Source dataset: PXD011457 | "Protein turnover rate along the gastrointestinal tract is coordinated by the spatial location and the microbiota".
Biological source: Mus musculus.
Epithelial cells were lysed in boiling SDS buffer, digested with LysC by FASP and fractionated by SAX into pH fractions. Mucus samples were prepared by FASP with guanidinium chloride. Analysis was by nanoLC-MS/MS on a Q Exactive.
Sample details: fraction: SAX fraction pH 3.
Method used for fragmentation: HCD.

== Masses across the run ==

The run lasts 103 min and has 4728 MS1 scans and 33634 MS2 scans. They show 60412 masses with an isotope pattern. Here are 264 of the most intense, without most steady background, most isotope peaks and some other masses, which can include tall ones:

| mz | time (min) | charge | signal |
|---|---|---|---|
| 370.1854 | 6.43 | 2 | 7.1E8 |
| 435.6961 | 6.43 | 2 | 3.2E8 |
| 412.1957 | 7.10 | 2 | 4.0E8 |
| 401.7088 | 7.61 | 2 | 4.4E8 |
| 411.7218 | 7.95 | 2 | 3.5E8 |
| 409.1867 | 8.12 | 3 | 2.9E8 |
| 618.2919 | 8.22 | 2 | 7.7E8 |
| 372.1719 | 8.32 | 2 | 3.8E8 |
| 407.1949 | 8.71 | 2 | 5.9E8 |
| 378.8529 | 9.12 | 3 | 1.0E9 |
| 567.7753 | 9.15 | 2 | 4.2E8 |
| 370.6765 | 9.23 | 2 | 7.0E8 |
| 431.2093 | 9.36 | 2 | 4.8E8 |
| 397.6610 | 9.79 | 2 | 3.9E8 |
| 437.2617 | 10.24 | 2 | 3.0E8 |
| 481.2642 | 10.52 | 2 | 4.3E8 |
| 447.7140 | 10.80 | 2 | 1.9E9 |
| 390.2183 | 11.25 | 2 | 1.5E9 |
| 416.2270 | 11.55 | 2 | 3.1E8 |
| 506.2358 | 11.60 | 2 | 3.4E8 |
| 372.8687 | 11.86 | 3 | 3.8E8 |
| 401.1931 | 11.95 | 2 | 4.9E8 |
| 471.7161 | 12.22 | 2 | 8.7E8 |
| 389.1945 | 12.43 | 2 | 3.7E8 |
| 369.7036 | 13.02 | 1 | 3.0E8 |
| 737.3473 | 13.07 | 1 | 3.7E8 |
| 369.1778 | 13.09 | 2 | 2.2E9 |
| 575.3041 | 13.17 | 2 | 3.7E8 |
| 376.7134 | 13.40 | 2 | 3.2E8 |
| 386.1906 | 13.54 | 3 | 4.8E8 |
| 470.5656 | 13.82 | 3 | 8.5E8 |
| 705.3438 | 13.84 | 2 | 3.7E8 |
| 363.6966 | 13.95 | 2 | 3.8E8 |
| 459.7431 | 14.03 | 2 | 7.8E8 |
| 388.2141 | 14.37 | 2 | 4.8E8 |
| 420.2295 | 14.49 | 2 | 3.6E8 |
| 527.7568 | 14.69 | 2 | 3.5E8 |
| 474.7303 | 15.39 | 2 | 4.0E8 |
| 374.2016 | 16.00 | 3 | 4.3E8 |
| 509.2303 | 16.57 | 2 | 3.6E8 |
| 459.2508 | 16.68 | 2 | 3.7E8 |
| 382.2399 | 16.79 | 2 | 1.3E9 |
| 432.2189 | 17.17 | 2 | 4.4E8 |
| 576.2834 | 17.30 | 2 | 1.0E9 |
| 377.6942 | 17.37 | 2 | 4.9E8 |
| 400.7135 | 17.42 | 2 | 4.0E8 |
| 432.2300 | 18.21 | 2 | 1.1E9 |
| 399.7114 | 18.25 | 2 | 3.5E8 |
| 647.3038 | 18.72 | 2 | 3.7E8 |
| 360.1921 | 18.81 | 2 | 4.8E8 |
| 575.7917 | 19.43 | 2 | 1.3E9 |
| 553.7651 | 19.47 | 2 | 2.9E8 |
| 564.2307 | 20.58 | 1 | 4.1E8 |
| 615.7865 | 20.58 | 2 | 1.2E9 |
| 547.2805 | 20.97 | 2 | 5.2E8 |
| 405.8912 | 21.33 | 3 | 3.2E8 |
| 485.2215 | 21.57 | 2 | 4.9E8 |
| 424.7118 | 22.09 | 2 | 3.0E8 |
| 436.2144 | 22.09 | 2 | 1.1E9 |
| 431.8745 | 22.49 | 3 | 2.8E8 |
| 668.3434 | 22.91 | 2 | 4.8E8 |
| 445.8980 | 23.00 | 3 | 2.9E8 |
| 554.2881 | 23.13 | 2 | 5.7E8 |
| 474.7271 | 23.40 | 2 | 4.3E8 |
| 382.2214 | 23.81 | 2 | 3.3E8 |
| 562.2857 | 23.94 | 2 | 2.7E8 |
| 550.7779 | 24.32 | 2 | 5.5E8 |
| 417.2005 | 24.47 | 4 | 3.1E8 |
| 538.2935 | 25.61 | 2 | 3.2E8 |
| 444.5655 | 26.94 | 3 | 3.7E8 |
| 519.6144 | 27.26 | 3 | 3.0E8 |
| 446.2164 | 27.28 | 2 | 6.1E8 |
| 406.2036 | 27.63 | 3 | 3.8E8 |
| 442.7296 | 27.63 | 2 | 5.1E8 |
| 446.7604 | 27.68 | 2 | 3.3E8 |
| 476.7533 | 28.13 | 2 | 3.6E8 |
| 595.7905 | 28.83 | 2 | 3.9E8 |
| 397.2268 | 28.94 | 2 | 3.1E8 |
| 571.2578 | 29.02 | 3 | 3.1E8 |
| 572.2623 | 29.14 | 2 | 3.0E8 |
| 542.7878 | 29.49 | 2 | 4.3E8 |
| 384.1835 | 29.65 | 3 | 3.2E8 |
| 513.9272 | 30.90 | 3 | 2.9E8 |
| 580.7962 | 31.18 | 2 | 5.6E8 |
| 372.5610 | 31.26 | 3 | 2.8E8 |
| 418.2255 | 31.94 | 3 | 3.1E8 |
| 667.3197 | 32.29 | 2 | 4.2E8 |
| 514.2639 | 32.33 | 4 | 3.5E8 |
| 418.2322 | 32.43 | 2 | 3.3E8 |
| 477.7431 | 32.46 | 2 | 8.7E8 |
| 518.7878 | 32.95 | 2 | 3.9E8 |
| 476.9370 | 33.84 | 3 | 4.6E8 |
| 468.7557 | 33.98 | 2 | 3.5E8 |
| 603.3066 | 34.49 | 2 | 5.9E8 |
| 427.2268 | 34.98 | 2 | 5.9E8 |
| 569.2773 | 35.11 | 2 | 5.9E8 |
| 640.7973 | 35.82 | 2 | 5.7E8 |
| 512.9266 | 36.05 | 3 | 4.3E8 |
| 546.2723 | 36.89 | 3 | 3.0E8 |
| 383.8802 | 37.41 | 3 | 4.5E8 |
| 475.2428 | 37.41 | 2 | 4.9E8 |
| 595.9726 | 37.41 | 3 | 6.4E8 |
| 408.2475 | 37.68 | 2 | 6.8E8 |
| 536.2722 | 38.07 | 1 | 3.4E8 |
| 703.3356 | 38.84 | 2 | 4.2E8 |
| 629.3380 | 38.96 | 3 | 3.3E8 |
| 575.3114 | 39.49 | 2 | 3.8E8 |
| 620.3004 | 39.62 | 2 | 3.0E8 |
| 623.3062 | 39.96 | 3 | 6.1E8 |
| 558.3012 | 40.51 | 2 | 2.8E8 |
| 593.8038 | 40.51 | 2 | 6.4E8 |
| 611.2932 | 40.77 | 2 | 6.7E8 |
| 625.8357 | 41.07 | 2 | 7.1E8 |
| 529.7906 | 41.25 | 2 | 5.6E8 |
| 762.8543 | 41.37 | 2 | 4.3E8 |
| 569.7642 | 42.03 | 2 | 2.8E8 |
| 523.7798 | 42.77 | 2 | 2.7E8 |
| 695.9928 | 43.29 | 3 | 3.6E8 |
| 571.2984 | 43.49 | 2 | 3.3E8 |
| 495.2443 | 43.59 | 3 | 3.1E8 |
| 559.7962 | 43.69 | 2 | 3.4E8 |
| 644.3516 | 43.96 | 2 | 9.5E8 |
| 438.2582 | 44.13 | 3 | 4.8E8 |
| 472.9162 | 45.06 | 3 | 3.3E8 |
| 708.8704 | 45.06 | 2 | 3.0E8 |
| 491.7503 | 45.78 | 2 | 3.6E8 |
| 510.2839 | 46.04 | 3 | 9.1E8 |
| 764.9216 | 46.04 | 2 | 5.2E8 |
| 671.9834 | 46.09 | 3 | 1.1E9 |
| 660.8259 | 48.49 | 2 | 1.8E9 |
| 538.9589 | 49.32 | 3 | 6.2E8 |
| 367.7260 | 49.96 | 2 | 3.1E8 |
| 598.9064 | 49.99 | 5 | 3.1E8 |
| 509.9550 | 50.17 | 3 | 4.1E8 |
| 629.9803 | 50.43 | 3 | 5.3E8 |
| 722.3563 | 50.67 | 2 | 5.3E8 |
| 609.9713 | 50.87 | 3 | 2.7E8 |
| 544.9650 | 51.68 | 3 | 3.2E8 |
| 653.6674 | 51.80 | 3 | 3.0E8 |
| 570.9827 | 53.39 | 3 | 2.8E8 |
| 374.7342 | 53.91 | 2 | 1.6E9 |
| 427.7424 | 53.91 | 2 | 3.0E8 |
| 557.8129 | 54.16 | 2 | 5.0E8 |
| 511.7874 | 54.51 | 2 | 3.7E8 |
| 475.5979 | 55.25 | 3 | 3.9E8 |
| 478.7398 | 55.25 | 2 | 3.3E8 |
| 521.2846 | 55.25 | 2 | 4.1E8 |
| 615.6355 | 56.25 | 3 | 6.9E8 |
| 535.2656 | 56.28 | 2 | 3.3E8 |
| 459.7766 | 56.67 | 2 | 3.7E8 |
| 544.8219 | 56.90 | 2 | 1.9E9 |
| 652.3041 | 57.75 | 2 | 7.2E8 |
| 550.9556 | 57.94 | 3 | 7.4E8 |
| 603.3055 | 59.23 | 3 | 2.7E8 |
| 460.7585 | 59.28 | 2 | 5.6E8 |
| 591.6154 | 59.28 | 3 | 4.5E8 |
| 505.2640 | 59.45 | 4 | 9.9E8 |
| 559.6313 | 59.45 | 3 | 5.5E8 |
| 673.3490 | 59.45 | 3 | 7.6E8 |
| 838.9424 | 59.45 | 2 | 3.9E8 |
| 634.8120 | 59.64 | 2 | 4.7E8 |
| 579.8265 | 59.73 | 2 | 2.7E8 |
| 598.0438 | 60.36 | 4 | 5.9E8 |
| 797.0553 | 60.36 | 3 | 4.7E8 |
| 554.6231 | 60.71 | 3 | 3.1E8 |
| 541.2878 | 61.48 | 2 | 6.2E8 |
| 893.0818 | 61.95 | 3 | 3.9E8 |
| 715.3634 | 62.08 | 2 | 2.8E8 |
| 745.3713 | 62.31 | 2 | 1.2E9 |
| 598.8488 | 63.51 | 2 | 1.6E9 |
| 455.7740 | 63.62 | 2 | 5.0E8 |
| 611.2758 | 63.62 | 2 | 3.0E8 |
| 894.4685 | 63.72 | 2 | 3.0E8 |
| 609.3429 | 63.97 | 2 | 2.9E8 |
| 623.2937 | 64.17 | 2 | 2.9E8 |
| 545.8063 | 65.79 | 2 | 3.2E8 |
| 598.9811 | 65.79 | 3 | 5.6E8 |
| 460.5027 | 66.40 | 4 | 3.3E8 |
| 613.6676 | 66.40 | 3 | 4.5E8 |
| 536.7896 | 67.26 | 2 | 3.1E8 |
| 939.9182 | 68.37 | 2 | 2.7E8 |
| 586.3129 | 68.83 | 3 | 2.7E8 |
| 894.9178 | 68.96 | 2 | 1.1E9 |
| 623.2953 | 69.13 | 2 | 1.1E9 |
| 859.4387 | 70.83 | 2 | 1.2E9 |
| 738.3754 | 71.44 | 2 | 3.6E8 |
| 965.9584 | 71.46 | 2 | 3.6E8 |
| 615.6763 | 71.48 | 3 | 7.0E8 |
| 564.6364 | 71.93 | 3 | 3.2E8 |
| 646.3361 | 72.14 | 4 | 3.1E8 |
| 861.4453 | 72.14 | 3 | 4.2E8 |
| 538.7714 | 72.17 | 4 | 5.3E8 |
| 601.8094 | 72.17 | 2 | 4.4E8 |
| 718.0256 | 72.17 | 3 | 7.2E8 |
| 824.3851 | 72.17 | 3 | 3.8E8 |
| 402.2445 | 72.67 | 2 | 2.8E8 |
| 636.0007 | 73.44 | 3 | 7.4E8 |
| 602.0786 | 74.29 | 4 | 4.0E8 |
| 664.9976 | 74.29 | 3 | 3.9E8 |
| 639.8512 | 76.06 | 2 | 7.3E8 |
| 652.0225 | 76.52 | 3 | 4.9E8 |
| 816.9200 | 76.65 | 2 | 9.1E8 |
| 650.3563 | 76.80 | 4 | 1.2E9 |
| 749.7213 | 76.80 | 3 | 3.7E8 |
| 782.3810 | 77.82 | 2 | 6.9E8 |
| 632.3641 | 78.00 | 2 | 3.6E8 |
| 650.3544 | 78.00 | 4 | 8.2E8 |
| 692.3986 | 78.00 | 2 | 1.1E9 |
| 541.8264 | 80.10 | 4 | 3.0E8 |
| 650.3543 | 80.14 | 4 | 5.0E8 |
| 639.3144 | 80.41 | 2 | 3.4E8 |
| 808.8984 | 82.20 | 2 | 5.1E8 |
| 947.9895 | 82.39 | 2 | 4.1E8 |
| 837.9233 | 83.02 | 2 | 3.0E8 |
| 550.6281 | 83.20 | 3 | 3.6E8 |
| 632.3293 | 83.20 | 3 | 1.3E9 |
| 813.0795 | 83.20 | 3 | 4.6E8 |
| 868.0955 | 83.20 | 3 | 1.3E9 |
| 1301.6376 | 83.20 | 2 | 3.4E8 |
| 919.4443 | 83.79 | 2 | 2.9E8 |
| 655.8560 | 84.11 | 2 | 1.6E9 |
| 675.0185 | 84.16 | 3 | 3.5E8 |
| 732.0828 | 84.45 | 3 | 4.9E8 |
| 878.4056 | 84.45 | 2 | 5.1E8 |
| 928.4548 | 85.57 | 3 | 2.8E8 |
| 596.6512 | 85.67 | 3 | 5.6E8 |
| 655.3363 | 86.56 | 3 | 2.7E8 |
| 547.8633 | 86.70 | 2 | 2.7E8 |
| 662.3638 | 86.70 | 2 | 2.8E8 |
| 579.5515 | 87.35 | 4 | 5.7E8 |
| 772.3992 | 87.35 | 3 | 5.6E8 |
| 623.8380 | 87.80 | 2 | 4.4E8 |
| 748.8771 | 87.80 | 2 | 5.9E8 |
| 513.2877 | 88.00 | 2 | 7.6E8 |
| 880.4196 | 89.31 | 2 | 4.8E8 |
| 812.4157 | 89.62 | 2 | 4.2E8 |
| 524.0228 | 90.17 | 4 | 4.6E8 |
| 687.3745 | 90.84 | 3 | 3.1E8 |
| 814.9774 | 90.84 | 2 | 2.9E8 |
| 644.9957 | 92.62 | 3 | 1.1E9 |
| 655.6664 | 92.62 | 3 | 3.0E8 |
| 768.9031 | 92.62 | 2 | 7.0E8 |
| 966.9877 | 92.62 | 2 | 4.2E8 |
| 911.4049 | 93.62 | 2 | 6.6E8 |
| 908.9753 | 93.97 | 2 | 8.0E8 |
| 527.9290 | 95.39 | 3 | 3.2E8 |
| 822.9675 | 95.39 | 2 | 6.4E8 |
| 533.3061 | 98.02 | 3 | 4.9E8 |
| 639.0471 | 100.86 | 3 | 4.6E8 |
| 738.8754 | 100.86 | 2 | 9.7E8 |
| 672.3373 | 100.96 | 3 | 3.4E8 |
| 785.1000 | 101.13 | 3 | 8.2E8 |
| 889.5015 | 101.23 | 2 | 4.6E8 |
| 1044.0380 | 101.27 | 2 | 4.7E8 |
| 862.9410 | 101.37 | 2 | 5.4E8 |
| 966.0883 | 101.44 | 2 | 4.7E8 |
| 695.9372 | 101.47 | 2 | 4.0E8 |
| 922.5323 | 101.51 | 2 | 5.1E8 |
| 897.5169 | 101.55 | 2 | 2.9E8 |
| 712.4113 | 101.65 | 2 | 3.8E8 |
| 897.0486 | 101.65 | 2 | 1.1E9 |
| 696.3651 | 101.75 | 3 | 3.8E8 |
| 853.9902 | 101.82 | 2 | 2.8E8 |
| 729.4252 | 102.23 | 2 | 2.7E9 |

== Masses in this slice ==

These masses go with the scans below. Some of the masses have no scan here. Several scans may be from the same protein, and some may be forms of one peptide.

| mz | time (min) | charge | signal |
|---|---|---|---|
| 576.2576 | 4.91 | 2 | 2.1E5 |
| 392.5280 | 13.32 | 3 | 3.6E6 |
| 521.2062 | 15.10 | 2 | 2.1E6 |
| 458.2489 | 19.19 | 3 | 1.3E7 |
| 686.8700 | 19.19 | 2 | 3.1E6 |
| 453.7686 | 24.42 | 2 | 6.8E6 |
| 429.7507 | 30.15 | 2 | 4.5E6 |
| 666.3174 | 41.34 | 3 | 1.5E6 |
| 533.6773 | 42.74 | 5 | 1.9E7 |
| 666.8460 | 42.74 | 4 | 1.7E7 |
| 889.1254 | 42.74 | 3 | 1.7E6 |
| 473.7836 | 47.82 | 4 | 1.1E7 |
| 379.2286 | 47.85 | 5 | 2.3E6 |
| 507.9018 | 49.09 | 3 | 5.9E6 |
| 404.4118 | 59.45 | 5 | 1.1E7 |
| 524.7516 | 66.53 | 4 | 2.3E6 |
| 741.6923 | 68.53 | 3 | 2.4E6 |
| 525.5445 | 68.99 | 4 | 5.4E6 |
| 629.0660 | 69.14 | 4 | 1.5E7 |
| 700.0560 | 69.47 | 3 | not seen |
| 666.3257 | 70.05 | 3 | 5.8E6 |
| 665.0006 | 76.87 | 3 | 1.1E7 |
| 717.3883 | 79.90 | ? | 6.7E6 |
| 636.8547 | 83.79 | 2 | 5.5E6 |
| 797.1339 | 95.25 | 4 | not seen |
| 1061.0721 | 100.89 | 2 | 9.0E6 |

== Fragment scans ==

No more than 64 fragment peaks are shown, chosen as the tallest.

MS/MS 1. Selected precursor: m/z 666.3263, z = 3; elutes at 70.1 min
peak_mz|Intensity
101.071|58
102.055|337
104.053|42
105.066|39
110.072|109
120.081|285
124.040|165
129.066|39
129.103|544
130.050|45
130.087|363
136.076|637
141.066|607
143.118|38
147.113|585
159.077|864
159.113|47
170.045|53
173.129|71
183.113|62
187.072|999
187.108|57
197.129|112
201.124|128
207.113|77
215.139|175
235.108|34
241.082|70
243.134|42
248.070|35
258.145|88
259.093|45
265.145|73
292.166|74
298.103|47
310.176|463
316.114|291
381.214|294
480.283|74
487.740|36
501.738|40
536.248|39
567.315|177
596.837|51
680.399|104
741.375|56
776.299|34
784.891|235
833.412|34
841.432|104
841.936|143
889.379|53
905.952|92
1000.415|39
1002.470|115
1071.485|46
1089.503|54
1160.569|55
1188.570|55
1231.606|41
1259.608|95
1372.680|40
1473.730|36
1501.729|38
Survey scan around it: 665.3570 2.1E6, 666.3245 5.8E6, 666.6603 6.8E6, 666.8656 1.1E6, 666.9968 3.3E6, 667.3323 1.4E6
Putative peptide: GEELSC[Carbamidomethyl]EERNLLSVAYK
How sure: firm, 99%
Matched peaks: immonium E (102.055), y1-H2O (129.103), y1-NH3 (130.087), immonium Y (136.076), y1 (147.113), a2 (159.077), internal SV-CO (159.113), internal LS-CO (173.129), internal LS-H2O (183.113), b2 (187.072), internal SV (187.108), internal LS (201.124), internal AY-CO (207.113), internal EL-CO (215.139), internal AY (235.108), internal EE-H2O (241.082), internal EL (243.134), internal SC[Carbamidomethyl] (248.070), internal SVA (258.145), internal EE (259.093), y2-H2O (292.166), b3-H2O (298.103), y2 (310.176), b3 (316.114), y3 (381.214), y4 (480.283), y5 (567.315), y10^2+ (596.837), y6 (680.399), y12^2+ (741.375), y13^2+ (784.891), y14^2+ (841.432), y14^2+ isotope (841.936), y15^2+ (905.952)

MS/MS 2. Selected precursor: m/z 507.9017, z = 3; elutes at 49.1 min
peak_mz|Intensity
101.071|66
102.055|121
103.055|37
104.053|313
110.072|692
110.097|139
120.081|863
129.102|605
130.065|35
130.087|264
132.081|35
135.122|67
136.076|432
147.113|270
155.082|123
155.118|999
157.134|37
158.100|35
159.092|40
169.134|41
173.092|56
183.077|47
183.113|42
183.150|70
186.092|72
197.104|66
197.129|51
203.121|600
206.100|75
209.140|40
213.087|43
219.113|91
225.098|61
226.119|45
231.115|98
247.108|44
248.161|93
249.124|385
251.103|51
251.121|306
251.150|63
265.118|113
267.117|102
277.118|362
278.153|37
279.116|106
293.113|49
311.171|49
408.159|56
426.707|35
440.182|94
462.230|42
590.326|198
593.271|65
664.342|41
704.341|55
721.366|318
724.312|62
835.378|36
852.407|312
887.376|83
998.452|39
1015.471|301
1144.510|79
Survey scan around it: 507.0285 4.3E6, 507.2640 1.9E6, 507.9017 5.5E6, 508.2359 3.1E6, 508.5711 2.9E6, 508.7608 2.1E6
Putative peptide: VMFEYMMGRETK
How sure: firm, 99%
Matched peaks: immonium E (102.055), immonium M (104.053), immonium F (120.081), y1-H2O (129.102), y1-NH3 (130.087), immonium Y (136.076), y1 (147.113), a2 (203.121), b2 (231.115), y2 (248.161), internal FE-CO (249.124), internal MF-CO (251.121), internal EY-CO (265.118), internal FE (277.118), internal MF (279.116), internal EY (293.113), internal MFE (408.159), y7^2+ (426.707), internal FEY (440.182), y5 (590.326), y6-NH3 (704.341), y6 (721.366), y7-NH3 (835.378), y7 (852.407), y8-NH3 (998.452), y8 (1015.471), y9 (1144.510)

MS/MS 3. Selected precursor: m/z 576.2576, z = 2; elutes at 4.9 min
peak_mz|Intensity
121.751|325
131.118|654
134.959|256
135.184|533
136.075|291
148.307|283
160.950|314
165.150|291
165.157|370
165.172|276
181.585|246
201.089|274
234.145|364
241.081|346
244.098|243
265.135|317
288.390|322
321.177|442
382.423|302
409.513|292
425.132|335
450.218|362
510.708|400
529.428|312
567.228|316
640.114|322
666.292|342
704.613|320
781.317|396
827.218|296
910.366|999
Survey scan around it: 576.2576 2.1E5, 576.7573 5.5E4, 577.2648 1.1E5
Putative peptide: IQEDSEESSK
How sure: firm, 99%
Matched peaks: y2 (234.145), y3 (321.177), y4 (450.218), y9-H2O^2+ (510.708), y6 (666.292), y7 (781.317), y8 (910.366)

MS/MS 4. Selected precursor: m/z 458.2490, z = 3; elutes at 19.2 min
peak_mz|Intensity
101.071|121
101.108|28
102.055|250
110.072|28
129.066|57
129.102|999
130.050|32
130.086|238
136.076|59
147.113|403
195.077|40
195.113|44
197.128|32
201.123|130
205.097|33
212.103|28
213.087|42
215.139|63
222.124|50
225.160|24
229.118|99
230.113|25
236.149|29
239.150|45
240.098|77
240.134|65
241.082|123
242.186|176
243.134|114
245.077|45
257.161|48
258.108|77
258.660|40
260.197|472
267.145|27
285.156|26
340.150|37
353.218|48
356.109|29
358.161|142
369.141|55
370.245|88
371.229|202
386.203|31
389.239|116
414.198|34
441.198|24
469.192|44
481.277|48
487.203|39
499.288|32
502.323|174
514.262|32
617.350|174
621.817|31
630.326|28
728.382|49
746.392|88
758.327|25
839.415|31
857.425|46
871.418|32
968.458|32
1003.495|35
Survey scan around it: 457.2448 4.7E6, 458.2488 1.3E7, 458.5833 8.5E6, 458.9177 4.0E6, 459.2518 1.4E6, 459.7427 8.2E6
Putative peptide: LKQEQEDLELK
How sure: firm, 99%
Matched peaks: immonium Q (101.071), immonium K (101.108), immonium E (102.055), y1-H2O (129.102), y1-NH3 (130.086), y1 (147.113), internal DL-CO (201.123), internal LE-CO (215.139), b2-NH3 (225.160), internal DL (229.118), internal QE-CO (230.113), internal QE-H2O (240.098), b2 (242.186), internal LE (243.134), internal ED (245.077), internal KQ (257.161), internal QE (258.108), y2 (260.197), internal EDL-H2O (340.150), b3-NH3 (353.218), internal EDL (358.161), b3 (370.245), y3-H2O (371.229), internal KQE (386.203), y3 (389.239), b4-H2O (481.277), internal EDLE (487.203), b4 (499.288), y4 (502.323), internal KQEQ (514.262), y5 (617.350), y10-NH3^2+ (621.817), y10^2+ (630.326), y6-H2O (728.382), y6 (746.392), y7-NH3 (857.425), b7 (871.418), y8 (1003.495)

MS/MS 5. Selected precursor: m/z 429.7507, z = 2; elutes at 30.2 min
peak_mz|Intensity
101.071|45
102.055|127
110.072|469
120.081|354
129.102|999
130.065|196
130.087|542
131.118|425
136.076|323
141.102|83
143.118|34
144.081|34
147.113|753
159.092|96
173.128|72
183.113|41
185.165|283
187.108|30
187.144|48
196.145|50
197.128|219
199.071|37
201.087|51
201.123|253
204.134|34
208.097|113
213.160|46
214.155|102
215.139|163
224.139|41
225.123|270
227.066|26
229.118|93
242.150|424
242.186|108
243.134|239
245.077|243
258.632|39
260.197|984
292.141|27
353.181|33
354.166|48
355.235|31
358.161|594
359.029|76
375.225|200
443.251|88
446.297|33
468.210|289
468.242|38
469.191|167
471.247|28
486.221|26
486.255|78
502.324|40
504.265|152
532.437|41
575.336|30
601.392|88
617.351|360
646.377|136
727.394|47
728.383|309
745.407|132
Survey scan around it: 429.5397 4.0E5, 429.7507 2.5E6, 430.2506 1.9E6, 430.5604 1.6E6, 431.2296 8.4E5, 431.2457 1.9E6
Putative peptide: IQLEDIK
How sure: good, 95%
Alternative assignments: LQIEDLK (speculative, 5%)
Mass alone cannot separate the I and L versions.
Matched peaks under the best match: immonium Q (101.071), immonium E (102.055), y1-H2O (129.102), y1-NH3 (130.087), y1 (147.113), a2 (214.155), b2-H2O (224.139), b2-NH3 (225.123), b2 (242.150), y2-H2O (242.186), y2 (260.197), b3 (355.235), internal LED (358.161), y3 (375.225), internal LEDI (471.247), internal QLED (486.221), y4-H2O (486.255), y4 (504.265), y5 (617.351), y6-H2O (727.394), y6-NH3 (728.383), y6 (745.407)

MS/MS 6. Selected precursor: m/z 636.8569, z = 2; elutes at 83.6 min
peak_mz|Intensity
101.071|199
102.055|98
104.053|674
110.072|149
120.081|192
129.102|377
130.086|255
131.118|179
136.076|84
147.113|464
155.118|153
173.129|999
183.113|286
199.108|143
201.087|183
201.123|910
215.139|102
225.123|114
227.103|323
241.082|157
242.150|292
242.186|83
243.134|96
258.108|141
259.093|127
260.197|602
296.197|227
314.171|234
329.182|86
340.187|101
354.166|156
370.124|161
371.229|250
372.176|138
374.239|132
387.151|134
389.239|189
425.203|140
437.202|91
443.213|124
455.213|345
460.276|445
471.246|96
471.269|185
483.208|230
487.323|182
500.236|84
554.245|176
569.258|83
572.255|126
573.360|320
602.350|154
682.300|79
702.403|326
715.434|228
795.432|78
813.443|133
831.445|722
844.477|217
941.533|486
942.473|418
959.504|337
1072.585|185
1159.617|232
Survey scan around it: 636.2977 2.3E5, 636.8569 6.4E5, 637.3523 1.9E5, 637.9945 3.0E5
Putative peptide: LSLQEELAELK
How sure: firm, 99%
Matched peaks: immonium Q (101.071), immonium E (102.055), y1-H2O (129.102), y1-NH3 (130.086), y1 (147.113), a2 (173.129), b2-H2O (183.113), internal AE (201.087), b2 (201.123), internal EL-CO (215.139), internal EL-H2O (225.123), internal EE-H2O (241.082), internal LQ (242.150), y2-H2O (242.186), internal EL (243.134), internal QE (258.108), internal EE (259.093), y2 (260.197), b3-H2O (296.197), internal ELA (314.171), internal SLQ (329.182), internal EEL-H2O (354.166), y3-H2O (371.229), internal EEL (372.176), internal QEE (387.151), y3 (389.239), internal EELA (443.213), y4 (460.276), y8-H2O^2+ (471.246), internal LQEE (500.236), y5 (573.360), y6 (702.403), b7-H2O (795.432), b7 (813.443), y7 (831.445), y8-NH3 (942.473), y8 (959.504), y9 (1072.585), y10 (1159.617)

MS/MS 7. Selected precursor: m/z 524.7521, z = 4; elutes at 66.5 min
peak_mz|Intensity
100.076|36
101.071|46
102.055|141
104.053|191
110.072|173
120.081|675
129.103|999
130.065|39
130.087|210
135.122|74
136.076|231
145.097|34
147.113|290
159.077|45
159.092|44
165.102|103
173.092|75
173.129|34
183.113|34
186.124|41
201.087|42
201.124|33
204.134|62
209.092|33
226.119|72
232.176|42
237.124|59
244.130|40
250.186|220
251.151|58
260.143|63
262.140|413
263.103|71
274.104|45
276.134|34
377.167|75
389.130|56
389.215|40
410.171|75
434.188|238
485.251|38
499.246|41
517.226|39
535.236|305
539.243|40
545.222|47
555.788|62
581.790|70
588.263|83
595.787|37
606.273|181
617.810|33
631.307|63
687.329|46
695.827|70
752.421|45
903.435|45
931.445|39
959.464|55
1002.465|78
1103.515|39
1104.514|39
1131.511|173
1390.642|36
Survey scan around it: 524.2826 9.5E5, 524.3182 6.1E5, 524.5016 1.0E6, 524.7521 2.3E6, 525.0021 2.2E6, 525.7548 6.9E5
Putative peptide: MKGDYYRYLAEVATGDDK picked at isotope +1
How sure: firm, 99%
Matched peaks: immonium E (102.055), immonium M (104.053), y1-H2O (129.103), y1-NH3 (130.087), immonium Y (136.076), y1 (147.113), y2-H2O (244.130), b2 (260.143), y2 (262.140), internal TGD (274.104), y3 (377.167), internal TGDD (389.130), y4 (434.188), y5-H2O (517.226), y5 (535.236), b8^2+ (539.243), y6-H2O (588.263), b9^2+ (595.787), y6 (606.273), b10^2+ (631.307), y7-H2O (687.329), b11^2+ (695.827), b11 (1390.642)

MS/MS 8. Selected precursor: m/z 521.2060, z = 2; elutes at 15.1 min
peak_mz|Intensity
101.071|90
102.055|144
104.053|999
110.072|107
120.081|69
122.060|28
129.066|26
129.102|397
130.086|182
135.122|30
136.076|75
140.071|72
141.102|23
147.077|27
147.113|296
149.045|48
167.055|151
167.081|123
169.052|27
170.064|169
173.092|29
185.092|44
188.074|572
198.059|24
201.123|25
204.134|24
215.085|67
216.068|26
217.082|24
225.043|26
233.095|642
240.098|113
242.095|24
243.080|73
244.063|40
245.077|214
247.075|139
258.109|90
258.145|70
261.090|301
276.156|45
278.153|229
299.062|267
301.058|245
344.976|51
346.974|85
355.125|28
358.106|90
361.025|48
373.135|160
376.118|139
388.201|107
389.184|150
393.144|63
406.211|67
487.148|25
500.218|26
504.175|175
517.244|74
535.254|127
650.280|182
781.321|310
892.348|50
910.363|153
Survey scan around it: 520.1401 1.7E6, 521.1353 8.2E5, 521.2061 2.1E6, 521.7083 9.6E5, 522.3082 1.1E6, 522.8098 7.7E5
Putative peptide: MEMDEQMK
How sure: firm, 99%
Matched peaks: immonium Q (101.071), immonium E (102.055), immonium M (104.053), y1-H2O (129.102), y1-NH3 (130.086), y1 (147.113), internal DE-CO (217.082), a2 (233.095), internal EQ-H2O (240.098), b2-H2O (243.080), internal DE (245.077), internal MD (247.075), internal EQ (258.109), b2 (261.090), y2 (278.153), internal DEQ-H2O (355.125), internal EMD-H2O (358.106), internal DEQ (373.135), internal EMD (376.118), y3-H2O (388.201), y3-NH3 (389.184), y3 (406.211), internal MDEQ (504.175), y4-H2O (517.244), y4 (535.254), y5 (650.280), y6 (781.321), y7-H2O (892.348), y7 (910.363)

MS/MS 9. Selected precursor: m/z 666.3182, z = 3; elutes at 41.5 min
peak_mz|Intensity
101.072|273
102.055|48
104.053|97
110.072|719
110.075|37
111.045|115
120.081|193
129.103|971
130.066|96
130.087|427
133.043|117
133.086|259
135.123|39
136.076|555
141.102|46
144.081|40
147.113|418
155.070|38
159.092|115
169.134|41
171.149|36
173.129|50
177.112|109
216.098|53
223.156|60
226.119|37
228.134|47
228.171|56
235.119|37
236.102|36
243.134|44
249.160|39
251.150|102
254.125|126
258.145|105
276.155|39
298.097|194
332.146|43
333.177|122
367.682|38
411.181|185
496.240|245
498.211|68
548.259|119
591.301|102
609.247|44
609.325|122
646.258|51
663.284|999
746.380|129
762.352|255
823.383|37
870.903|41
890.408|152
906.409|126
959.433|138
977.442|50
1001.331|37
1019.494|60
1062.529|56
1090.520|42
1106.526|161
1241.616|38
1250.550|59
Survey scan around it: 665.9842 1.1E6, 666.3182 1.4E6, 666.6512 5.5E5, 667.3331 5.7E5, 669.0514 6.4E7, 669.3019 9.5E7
Putative peptide: NRYNDVQSLC[Carbamidomethyl]HLYGEK picked at isotope +1
How sure: firm, 99%
Matched peaks: immonium Q (101.072), immonium E (102.055), immonium H (110.072), y1-H2O (129.103), y2-NH3^2+ (130.066), y1-NH3 (130.087), immonium C(cam) (133.043), immonium Y (136.076), y1 (147.113), internal QS (216.098), internal HL-CO (223.156), internal VQ (228.134), internal HL (251.150), b2-NH3 (254.125), y2-H2O (258.145), y2 (276.155), internal C[Carbamidomethyl]H (298.097), b5^2+ (332.146), y3 (333.177), internal LC[Carbamidomethyl]H (411.181), y4 (496.240), internal SLC[Carbamidomethyl]H (498.211), b4 (548.259), y5 (609.325), b5-NH3 (646.258), b5 (663.284), y6 (746.380), b6 (762.352), b13-H2O^2+ (823.383), b7 (890.408), y7 (906.409), b8-H2O (959.433), b8 (977.442), y8 (1019.494), a9 (1062.529), b9 (1090.520), y9 (1106.526), b10 (1250.550)

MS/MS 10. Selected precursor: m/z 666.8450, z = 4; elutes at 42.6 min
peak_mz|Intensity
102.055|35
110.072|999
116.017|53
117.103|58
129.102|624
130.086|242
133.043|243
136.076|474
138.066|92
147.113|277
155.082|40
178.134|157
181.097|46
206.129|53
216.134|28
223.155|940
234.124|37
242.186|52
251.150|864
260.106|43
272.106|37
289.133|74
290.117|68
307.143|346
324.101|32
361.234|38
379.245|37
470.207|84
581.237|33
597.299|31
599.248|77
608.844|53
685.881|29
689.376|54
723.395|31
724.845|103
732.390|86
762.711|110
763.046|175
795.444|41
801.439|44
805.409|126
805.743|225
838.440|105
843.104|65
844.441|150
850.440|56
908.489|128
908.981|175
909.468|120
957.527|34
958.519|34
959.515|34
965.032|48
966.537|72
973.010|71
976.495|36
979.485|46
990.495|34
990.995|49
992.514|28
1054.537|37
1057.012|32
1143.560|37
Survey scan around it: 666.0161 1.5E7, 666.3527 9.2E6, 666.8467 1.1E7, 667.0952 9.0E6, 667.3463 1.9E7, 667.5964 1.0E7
Putative peptide: HLKPGDRVAIEPGVPREVDEYC[Carbamidomethyl]K
How sure: good, 90%
Matched peaks: immonium E (102.055), immonium H (110.072), y1-H2O (129.102), y1-NH3 (130.086), immonium C(cam) (133.043), immonium Y (136.076), y1 (147.113), internal PG (155.082), a2 (223.155), internal LK (242.186), b2 (251.150), y2-H2O (289.133), y2-NH3 (290.117), y2 (307.143), internal YC[Carbamidomethyl] (324.101), b3-H2O (361.234), b3 (379.245), y3 (470.207), y4-H2O (581.237), internal PREVD (597.299), y4 (599.248), b11^2+ (608.844), b13^2+ (685.881), b19^3+ (689.376), y12^2+ (724.845), b20^3+ (732.390), y20^3+ (762.711), y20^3+ isotope (763.046), y21^3+ (805.409), y21^3+ isotope (805.743), y22^3+ (843.104), b9-NH3 (957.527), y20^2+ (1143.560)

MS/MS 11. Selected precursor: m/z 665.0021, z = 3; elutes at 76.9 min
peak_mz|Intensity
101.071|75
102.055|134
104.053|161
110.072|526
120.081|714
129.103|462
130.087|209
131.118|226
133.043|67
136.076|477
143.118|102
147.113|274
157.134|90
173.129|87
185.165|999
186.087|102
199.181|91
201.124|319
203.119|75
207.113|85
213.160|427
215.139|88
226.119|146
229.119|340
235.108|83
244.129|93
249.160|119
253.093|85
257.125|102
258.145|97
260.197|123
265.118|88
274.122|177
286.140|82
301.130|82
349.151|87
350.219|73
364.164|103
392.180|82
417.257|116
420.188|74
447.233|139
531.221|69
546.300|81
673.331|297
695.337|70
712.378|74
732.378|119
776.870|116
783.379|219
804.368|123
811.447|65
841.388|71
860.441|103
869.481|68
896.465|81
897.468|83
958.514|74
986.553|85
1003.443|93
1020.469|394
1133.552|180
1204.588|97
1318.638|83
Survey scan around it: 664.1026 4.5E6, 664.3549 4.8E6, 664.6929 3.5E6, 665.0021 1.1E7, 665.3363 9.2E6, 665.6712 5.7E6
Putative peptide: LVVEYANAIC[Carbamidomethyl]QWERNK
How sure: firm, 99%
Matched peaks: immonium Q (101.071), immonium E (102.055), y1-H2O (129.103), y1-NH3 (130.087), immonium C(cam) (133.043), immonium Y (136.076), y1 (147.113), a2 (185.165), b2 (213.160), y2-NH3 (244.129), internal ANA (257.125), internal YAN (349.151), internal VEY (392.180), y3 (417.257), internal YANA (420.188), y4 (546.300), y11^2+ (695.337), y5 (732.378), y12^2+ (776.870), y13^2+ (841.388), y7-NH3 (1003.443), y7 (1020.469), y9 (1204.588), y10 (1318.638)

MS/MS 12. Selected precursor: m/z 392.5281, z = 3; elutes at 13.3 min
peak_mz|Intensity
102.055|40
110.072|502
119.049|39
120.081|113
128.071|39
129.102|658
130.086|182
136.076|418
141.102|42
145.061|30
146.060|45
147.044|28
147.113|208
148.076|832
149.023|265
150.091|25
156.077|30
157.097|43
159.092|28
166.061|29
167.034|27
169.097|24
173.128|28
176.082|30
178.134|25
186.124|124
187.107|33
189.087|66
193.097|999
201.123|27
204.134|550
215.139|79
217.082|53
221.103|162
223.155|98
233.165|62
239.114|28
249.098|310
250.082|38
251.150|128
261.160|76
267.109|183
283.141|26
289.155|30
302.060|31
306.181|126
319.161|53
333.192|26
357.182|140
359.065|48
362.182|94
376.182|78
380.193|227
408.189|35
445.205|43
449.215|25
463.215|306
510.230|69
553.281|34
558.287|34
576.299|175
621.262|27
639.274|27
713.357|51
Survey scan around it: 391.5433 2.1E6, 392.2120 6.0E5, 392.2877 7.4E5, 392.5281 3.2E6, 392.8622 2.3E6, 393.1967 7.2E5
Putative peptide: [Carbamidomethyl]-YLEHLSGDGK
How sure: fair, 65%
Alternative assignments: YLE[Carbamidomethyl]HLSGDGK (speculative, 5%)
Same sequence; the site is what is uncertain.
Matched peaks under the best match: immonium E (102.055), immonium H (110.072), y1-H2O (129.102), y1-NH3 (130.086), immonium Y (136.076), internal SG (145.061), y1 (147.113), internal LS-CO (173.128), y2-H2O (186.124), y2-NH3 (187.107), a1 (193.097), internal LS (201.123), y2 (204.134), internal HL-CO (223.155), internal EH-CO (239.114), internal EH-H2O (249.098), internal HL (251.150), internal EH (267.109), a2 (306.181), y3 (319.161), b5^2+ (357.182), internal LEH-H2O (362.182), y4 (376.182), internal LEH (380.193), b3-H2O (445.205), b3 (463.215), y6-H2O (558.287), y6 (576.299), b5 (713.357)

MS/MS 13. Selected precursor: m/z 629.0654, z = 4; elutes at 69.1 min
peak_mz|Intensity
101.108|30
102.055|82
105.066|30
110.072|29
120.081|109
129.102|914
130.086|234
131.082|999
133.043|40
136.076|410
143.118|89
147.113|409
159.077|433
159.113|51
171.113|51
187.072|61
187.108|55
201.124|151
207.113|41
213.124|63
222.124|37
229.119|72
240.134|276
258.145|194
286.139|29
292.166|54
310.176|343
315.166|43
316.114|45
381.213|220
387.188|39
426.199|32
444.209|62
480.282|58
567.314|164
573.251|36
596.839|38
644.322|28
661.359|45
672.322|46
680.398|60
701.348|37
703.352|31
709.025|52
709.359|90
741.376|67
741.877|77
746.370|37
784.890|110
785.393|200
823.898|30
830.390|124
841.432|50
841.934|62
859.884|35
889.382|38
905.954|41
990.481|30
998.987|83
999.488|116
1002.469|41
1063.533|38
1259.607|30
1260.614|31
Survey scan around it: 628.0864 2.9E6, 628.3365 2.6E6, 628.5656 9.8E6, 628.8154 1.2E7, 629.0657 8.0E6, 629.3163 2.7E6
Putative peptide: SAVEKGEELSC[Carbamidomethyl]EERNLLSVAYK picked at isotope +2
How sure: firm, 99%
Matched peaks: immonium K (101.108), immonium E (102.055), y1-H2O (129.102), y1-NH3 (130.086), a2 (131.082), immonium C(cam) (133.043), immonium Y (136.076), internal AV-CO (143.118), y1 (147.113), b2 (159.077), internal SV-CO (159.113), internal AV (171.113), internal GE (187.072), internal SV (187.108), internal LS (201.124), internal VE (229.119), b3-H2O (240.134), b3 (258.145), y2-H2O (292.166), y2 (310.176), internal EKG (315.166), internal GEE (316.114), y3 (381.213), b4 (387.188), internal EKGE (444.209), y4 (480.282), y5 (567.314), y10^2+ (596.839), y11^2+ (661.359), y6 (680.398), b7 (701.348), y18^3+ (709.025), y18^3+ isotope (709.359), y12^2+ (741.376), y12^2+ isotope (741.877), y13^2+ (784.890), y13^2+ isotope (785.393), b8 (830.390), y14^2+ (841.432), y14^2+ isotope (841.934), b15^2+ (859.884), y15^2+ (905.954), y17-NH3^2+ (990.481), y17^2+ (998.987), y17^2+ isotope (999.488)

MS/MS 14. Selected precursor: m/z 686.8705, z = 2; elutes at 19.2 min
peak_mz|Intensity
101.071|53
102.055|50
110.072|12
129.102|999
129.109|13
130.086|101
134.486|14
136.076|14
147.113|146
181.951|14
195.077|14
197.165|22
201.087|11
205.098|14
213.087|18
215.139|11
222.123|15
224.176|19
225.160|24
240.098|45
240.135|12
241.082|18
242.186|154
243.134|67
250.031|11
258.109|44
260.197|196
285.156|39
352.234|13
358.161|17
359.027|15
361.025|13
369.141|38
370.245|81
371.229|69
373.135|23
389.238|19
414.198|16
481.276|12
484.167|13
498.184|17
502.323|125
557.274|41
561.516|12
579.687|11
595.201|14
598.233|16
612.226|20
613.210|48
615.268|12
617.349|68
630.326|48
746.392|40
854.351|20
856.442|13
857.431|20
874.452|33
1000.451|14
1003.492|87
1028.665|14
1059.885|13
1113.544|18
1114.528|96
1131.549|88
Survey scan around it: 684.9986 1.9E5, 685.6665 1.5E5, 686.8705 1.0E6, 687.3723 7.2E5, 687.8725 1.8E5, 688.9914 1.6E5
Same neutral mass as scan 4, at another charge and at about the same time. Shared peaks include scan 4's y1, y2, y3, y4, y5, y6, y8 and y10^2+.
Putative peptide: LKQEQEDLELK
How sure: firm, 99%
Matched peaks: immonium Q (101.071), immonium E (102.055), y1-H2O (129.102), y1-NH3 (130.086), y1 (147.113), internal LE-CO (215.139), b2-H2O (224.176), b2-NH3 (225.160), internal QE-H2O (240.098), b2 (242.186), internal LE (243.134), internal QE (258.109), y2 (260.197), b3-H2O (352.234), internal EDL (358.161), b3 (370.245), y3-H2O (371.229), internal QED (373.135), y3 (389.238), b4-H2O (481.276), y4 (502.323), b9^2+ (557.274), y5 (617.349), y10^2+ (630.326), y6 (746.392), y7-H2O (856.442), y7-NH3 (857.431), y7 (874.452), y8 (1003.492), b9 (1113.544), y9-NH3 (1114.528), y9 (1131.549)

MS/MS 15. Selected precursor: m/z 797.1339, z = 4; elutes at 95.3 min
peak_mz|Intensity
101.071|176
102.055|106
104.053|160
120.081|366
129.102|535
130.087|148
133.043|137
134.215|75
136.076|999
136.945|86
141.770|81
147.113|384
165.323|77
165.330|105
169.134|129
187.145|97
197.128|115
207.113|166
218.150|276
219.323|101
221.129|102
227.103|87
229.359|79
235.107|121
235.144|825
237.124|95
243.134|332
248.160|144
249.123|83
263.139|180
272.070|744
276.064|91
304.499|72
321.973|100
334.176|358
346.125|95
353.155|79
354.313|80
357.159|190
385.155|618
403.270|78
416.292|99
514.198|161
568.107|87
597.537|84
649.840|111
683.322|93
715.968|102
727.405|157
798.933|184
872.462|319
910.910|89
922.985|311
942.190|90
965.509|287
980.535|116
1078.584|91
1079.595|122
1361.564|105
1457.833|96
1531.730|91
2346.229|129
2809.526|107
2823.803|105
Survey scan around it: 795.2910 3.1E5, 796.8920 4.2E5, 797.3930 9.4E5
Putative peptide: VYAAATEDMDC[Carbamidomethyl]LTFGSPVLMRHLTASEAK picked at isotope +1
How sure: good, 90%
Matched peaks: immonium E (102.055), immonium M (104.053), immonium F (120.081), y1-H2O (129.102), y1-NH3 (130.087), immonium C(cam) (133.043), immonium Y (136.076), y1 (147.113), y2 (218.150), a2 (235.144), b2 (263.139), b3 (334.176), internal TED (346.125), y15^2+ (798.933), y16^2+ (872.462), y17^2+ (922.985)

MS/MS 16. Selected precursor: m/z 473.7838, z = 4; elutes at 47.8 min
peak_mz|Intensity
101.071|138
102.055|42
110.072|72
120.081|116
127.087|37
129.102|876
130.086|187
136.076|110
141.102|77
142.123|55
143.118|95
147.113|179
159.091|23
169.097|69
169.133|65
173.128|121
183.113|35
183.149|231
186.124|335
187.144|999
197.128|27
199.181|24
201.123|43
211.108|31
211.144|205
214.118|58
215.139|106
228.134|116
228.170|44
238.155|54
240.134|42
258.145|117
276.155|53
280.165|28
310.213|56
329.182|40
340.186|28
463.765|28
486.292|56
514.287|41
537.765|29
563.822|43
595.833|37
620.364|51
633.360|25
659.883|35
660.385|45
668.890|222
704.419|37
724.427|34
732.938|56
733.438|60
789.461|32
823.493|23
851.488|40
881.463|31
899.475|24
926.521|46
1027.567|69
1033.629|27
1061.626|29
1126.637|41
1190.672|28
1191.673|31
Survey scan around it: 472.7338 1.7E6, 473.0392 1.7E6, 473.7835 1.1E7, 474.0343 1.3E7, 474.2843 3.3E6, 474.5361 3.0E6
Putative peptide: TLNVKPLVTHRFPLEK
How sure: firm, 99%
Matched peaks: immonium E (102.055), immonium H (110.072), immonium F (120.081), y1-H2O (129.102), y1-NH3 (130.086), y1 (147.113), internal VT-CO (173.128), internal VT-H2O (183.113), internal PL-CO (183.149), internal NV-CO (186.124), a2 (187.144), b2-H2O (197.128), internal VT (201.123), internal PL (211.144), internal NV (214.118), b2 (215.139), internal LN (228.134), internal VK (228.170), y2-H2O (258.145), y2 (276.155), internal PLV (310.213), b3 (329.182), internal PLE (340.186), y7^2+ (463.765), y4 (486.292), y8^2+ (514.287), y9^2+ (563.822), y10^2+ (620.364), y5 (633.360), y11-H2O^2+ (659.883), y11-H2O^2+ isotope (660.385), y11^2+ (668.890), internal PLVTHR (704.419), y12-NH3^2+ (724.427), y12^2+ (732.938), y12^2+ isotope (733.438), y6 (789.461), y7 (926.521), y8 (1027.567), y9 (1126.637)

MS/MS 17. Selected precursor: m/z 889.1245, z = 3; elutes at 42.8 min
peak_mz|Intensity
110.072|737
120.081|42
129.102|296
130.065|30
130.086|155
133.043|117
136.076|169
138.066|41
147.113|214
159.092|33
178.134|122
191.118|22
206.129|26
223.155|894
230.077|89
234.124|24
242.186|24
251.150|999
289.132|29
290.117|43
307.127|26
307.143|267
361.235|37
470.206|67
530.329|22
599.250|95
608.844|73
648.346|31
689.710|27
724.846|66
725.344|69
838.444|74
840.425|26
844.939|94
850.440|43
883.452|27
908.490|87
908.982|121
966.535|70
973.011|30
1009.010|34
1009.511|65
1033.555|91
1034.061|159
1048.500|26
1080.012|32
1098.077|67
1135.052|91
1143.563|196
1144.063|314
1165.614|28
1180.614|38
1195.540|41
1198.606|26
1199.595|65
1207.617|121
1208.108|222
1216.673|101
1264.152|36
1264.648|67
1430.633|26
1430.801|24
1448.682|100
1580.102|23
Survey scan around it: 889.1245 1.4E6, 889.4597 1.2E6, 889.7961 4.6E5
Putative peptide: HLKPGDRVAIEPGVPREVDEYC[Carbamidomethyl]K picked at isotope +1
How sure: good, 90%
Matched peaks: immonium H (110.072), y1-H2O (129.102), y1-NH3 (130.086), immonium C(cam) (133.043), immonium Y (136.076), y1 (147.113), a2 (223.155), internal LK (242.186), b2 (251.150), y2-H2O (289.132), y2-NH3 (290.117), y2 (307.143), b3-H2O (361.235), y3 (470.206), y4 (599.250), b11^2+ (608.844), b6 (648.346), y12^2+ (724.846), y12^2+ isotope (725.344), y17^2+ (1009.010), y17^2+ isotope (1009.511), b19^2+ (1033.555), b19^2+ isotope (1034.061), b20^2+ (1098.077), y20-NH3^2+ (1135.052), y20^2+ (1143.563), y20^2+ isotope (1144.063), y9 (1195.540), y21-H2O^2+ (1198.606), y21^2+ (1207.617), b11 (1216.673), y22^2+ (1264.152), y22^2+ isotope (1264.648), y12 (1448.682)

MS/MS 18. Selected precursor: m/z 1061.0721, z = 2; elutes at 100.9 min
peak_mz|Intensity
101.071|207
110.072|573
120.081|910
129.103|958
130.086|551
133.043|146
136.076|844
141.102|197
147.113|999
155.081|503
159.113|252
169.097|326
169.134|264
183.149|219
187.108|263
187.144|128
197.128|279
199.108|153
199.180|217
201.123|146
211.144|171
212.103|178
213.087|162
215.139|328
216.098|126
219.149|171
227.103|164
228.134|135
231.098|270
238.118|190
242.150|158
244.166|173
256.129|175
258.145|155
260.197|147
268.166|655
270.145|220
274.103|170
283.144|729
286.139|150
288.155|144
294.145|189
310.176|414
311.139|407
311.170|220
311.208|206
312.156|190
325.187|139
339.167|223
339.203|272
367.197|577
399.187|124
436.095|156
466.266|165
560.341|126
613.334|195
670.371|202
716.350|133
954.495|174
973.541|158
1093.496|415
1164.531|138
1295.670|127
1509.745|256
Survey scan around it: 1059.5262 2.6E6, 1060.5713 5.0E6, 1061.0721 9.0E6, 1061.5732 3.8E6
Putative peptide: ASDVLARFLSQESGVAQTLK picked at isotope +1
How sure: tentative, 50%
Matched peaks: immonium Q (101.071), immonium F (120.081), y1-H2O (129.103), y1-NH3 (130.086), y1 (147.113), y2 (260.197), b3 (274.103), y5 (560.341), b9 (973.541)

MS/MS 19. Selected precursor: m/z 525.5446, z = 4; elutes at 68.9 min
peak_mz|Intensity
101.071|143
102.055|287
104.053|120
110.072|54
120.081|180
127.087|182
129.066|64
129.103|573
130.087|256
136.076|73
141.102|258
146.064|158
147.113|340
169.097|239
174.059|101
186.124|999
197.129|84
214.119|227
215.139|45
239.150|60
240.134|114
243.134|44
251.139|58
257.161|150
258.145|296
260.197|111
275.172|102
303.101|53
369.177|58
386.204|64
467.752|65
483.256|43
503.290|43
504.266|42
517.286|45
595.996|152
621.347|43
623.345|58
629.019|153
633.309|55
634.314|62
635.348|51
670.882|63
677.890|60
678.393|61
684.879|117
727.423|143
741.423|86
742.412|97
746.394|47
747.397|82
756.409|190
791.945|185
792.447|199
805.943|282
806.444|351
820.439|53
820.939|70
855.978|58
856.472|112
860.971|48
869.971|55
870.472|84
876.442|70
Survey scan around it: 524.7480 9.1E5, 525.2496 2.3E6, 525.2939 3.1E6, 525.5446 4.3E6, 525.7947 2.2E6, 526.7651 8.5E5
Putative peptide: NVVGGQRAAWRVLSSIEQK picked at isotope +1
How sure: good, 90%
Alternative assignments: LGSTMKLVSHLTSQLNELK (speculative, 5%)
More than one peptide fits the precursor and some of the fragments.
Matched peaks under the best match: immonium Q (101.071), immonium E (102.055), y1-H2O (129.103), y1-NH3 (130.087), y1 (147.113), a2 (186.124), b2 (214.119), y2-H2O (257.161), y2-NH3 (258.145), y2 (275.172), y3-H2O (386.204), y16^3+ (595.996), y17^3+ (629.019), y15-H2O^2+ (855.978), y15-NH3^2+ (856.472)

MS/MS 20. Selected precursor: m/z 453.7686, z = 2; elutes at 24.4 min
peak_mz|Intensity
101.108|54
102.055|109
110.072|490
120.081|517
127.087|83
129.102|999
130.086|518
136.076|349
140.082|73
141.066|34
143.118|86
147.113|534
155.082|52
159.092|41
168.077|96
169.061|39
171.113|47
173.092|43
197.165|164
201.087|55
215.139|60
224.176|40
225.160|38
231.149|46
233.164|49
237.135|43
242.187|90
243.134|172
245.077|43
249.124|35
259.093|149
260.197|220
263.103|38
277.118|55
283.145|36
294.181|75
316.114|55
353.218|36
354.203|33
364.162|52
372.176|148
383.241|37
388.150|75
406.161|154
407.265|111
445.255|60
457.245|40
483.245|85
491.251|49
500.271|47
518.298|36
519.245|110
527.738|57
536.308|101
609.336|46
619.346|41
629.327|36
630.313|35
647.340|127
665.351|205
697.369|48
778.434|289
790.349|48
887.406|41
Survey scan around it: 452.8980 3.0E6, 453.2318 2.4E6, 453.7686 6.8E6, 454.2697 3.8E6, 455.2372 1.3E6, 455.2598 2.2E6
Putative peptide: KLEEFIK
How sure: fair, 70%
Alternative assignments: KLEEFLK (speculative, 30%)
Mass alone cannot separate the I and L versions.
Matched peaks under the best match: a1 (101.108), immonium E (102.055), immonium F (120.081), y1-H2O (129.102), y1-NH3 (130.086), y1 (147.113), internal LE-CO (215.139), b2-H2O (224.176), b2-NH3 (225.160), b2 (242.187), internal LE (243.134), internal EF-CO (249.124), internal EE (259.093), y2 (260.197), internal EF (277.118), b3-H2O (353.218), b3-NH3 (354.203), internal LEE (372.176), internal EEF-H2O (388.150), internal EEF (406.161), y3 (407.265), prec-NH3^2+ (445.255), b4-NH3 (483.245), b4 (500.271), y4-H2O (518.298), internal LEEF (519.245), y4 (536.308), a5 (619.346), b5-H2O (629.327), b5-NH3 (630.313), b5 (647.340), y5 (665.351), y6 (778.434)

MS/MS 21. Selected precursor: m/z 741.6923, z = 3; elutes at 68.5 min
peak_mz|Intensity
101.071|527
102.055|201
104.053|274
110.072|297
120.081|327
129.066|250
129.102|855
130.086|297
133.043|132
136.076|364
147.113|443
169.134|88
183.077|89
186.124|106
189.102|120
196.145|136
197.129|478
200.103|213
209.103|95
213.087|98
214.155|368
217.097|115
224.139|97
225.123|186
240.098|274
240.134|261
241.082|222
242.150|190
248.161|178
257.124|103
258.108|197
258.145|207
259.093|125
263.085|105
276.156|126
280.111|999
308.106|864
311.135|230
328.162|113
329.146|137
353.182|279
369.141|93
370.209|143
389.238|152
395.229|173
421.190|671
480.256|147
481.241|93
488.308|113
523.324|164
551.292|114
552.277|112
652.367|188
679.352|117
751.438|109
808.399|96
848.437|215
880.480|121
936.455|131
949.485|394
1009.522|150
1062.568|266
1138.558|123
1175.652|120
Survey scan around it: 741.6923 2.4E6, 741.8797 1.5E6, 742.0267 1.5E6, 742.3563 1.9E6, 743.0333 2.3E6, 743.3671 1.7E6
Putative peptide: QLQQAQEAGMEEEVEKFTK
How sure: firm, 99%
Matched peaks: a1 (101.071), immonium E (102.055), immonium M (104.053), immonium F (120.081), y1-H2O (129.102), y1-NH3 (130.086), y1 (147.113), a2 (214.155), b2-H2O (224.139), b2-NH3 (225.123), internal EAG-H2O (240.098), b2 (242.150), y2 (248.161), internal EAG (258.108), internal AQE-H2O (311.135), internal QQA (328.162), internal AQE (329.146), b3-NH3 (353.182), b3 (370.209), y3 (395.229), b4-H2O (480.256), b4-NH3 (481.241), y4 (523.324), b5-H2O (551.292), b5-NH3 (552.277), y5 (652.367), b6-H2O (679.352), y6 (751.438), b7-H2O (808.399), y7 (880.480), b9-H2O (936.455), y8 (1009.522), y9 (1138.558)

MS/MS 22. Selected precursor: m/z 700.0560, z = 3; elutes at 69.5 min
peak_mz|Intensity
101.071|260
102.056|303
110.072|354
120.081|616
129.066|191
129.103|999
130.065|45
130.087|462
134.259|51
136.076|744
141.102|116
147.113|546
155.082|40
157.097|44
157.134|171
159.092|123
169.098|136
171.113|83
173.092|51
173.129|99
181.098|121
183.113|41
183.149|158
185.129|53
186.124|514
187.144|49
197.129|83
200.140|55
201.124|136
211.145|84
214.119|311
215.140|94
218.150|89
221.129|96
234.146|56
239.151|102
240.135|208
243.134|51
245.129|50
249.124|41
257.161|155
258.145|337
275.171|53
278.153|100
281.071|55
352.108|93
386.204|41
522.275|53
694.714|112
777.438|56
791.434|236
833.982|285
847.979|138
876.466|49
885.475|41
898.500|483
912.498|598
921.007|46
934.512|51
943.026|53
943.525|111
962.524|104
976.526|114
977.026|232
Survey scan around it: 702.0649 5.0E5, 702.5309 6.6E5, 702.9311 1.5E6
Putative peptide: NVVGGQRAAWRVLSSIEQK
How sure: good, 90%
Matched peaks: immonium Q (101.071), immonium E (102.056), y1-H2O (129.103), y1-NH3 (130.087), y1 (147.113), immonium W (159.092), a2 (186.124), b2 (214.119), y2-H2O (257.161), y2-NH3 (258.145), y2 (275.171), y3-H2O (386.204), b15^2+ (791.434), b16^2+ (847.979), b17^2+ (912.498), y17-NH3^2+ (934.512), y17^2+ (943.026), y17^2+ isotope (943.525), b18^2+ (976.526), b18^2+ isotope (977.026)

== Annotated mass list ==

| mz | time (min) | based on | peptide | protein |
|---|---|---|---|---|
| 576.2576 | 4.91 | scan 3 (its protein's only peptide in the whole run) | IQEDSEESSK | Slc23a4 (rests on one peptide) |
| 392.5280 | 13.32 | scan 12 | [Carbamidomethyl]-YLEHLSGDGK (uncertain) | Pfkp, if the peptide is right |
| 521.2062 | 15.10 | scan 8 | MEMDEQMK | Golga4 |
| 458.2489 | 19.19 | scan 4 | LKQEQEDLELK | Golga4 |
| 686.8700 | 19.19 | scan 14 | LKQEQEDLELK | Golga4 |
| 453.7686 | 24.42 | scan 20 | KLEEFIK (I or L uncertain) | Vps11 |
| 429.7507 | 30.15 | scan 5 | IQLEDIK | Vps11 |
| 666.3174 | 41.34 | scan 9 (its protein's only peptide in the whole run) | NRYNDVQSLC[Carbamidomethyl]HLYGEK picked at isotope +1 | Evpl (rests on one peptide) |
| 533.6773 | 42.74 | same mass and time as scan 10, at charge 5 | HLKPGDRVAIEPGVPREVDEYC[Carbamidomethyl]K | Sord |
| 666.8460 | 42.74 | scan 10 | HLKPGDRVAIEPGVPREVDEYC[Carbamidomethyl]K | Sord |
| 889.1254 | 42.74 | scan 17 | HLKPGDRVAIEPGVPREVDEYC[Carbamidomethyl]K picked at isotope +1 | Sord |
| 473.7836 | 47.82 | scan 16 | TLNVKPLVTHRFPLEK | Sord |
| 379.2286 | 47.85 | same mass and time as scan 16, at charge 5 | TLNVKPLVTHRFPLEK | Sord |
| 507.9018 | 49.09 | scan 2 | VMFEYMMGRETK | Golga4 |
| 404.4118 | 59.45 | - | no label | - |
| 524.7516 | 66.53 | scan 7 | MKGDYYRYLAEVATGDDK picked at isotope +1 | Sfn |
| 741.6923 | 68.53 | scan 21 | QLQQAQEAGMEEEVEKFTK | Fen1 |
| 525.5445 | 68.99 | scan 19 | NVVGGQRAAWRVLSSIEQK picked at isotope +1 | Sfn |
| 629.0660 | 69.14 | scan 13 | SAVEKGEELSC[Carbamidomethyl]EERNLLSVAYK picked at isotope +2 | Sfn |
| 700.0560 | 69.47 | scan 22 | NVVGGQRAAWRVLSSIEQK | Sfn |
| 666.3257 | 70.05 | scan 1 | GEELSC[Carbamidomethyl]EERNLLSVAYK | Sfn |
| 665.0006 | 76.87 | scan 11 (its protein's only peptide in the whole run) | LVVEYANAIC[Carbamidomethyl]QWERNK | Abhd2 (rests on one peptide) |
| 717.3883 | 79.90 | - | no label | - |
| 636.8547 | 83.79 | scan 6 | LSLQEELAELK | Golga4 |
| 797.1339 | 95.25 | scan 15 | VYAAATEDMDC[Carbamidomethyl]LTFGSPVLMRHLTASEAK picked at isotope +1 | Fen1 |
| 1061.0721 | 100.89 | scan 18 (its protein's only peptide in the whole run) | ASDVLARFLSQESGVAQTLK picked at isotope +1 (uncertain) | Arhgap18, if the peptide is right (rests on one peptide) |

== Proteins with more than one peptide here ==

- Scans 1, 7, 13, 19 and 22: 4 peptides of 14-3-3 protein sigma (Sfn, O70456). These scans cover residues 28-68 and 123-140 of its 248 residues.
- Scans 2, 4, 6, 8 and 14: 4 peptides of Golgin subfamily A member 4 (Golga4, Q91VW5). These scans cover residues 455-462, 1166-1176, 1990-2000 and 2191-2202 of its 2238 residues.
- Scans 5 and 20: 2 peptides of Vacuolar protein sorting-associated protein 11 homolog (Vps11, Q91W86). These scans cover residues 469-475 and 518-524 of its 941 residues.
- Scans 10, 16 and 17: 2 peptides of Sorbitol dehydrogenase (Sord, Q64442). These scans cover residues 85-107 and 315-330 of its 357 residues.
- Scans 15 and 21: 2 peptides of Flap endonuclease 1 (Fen1, P39749). These scans cover residues 108-126 and 170-198 of its 378 residues.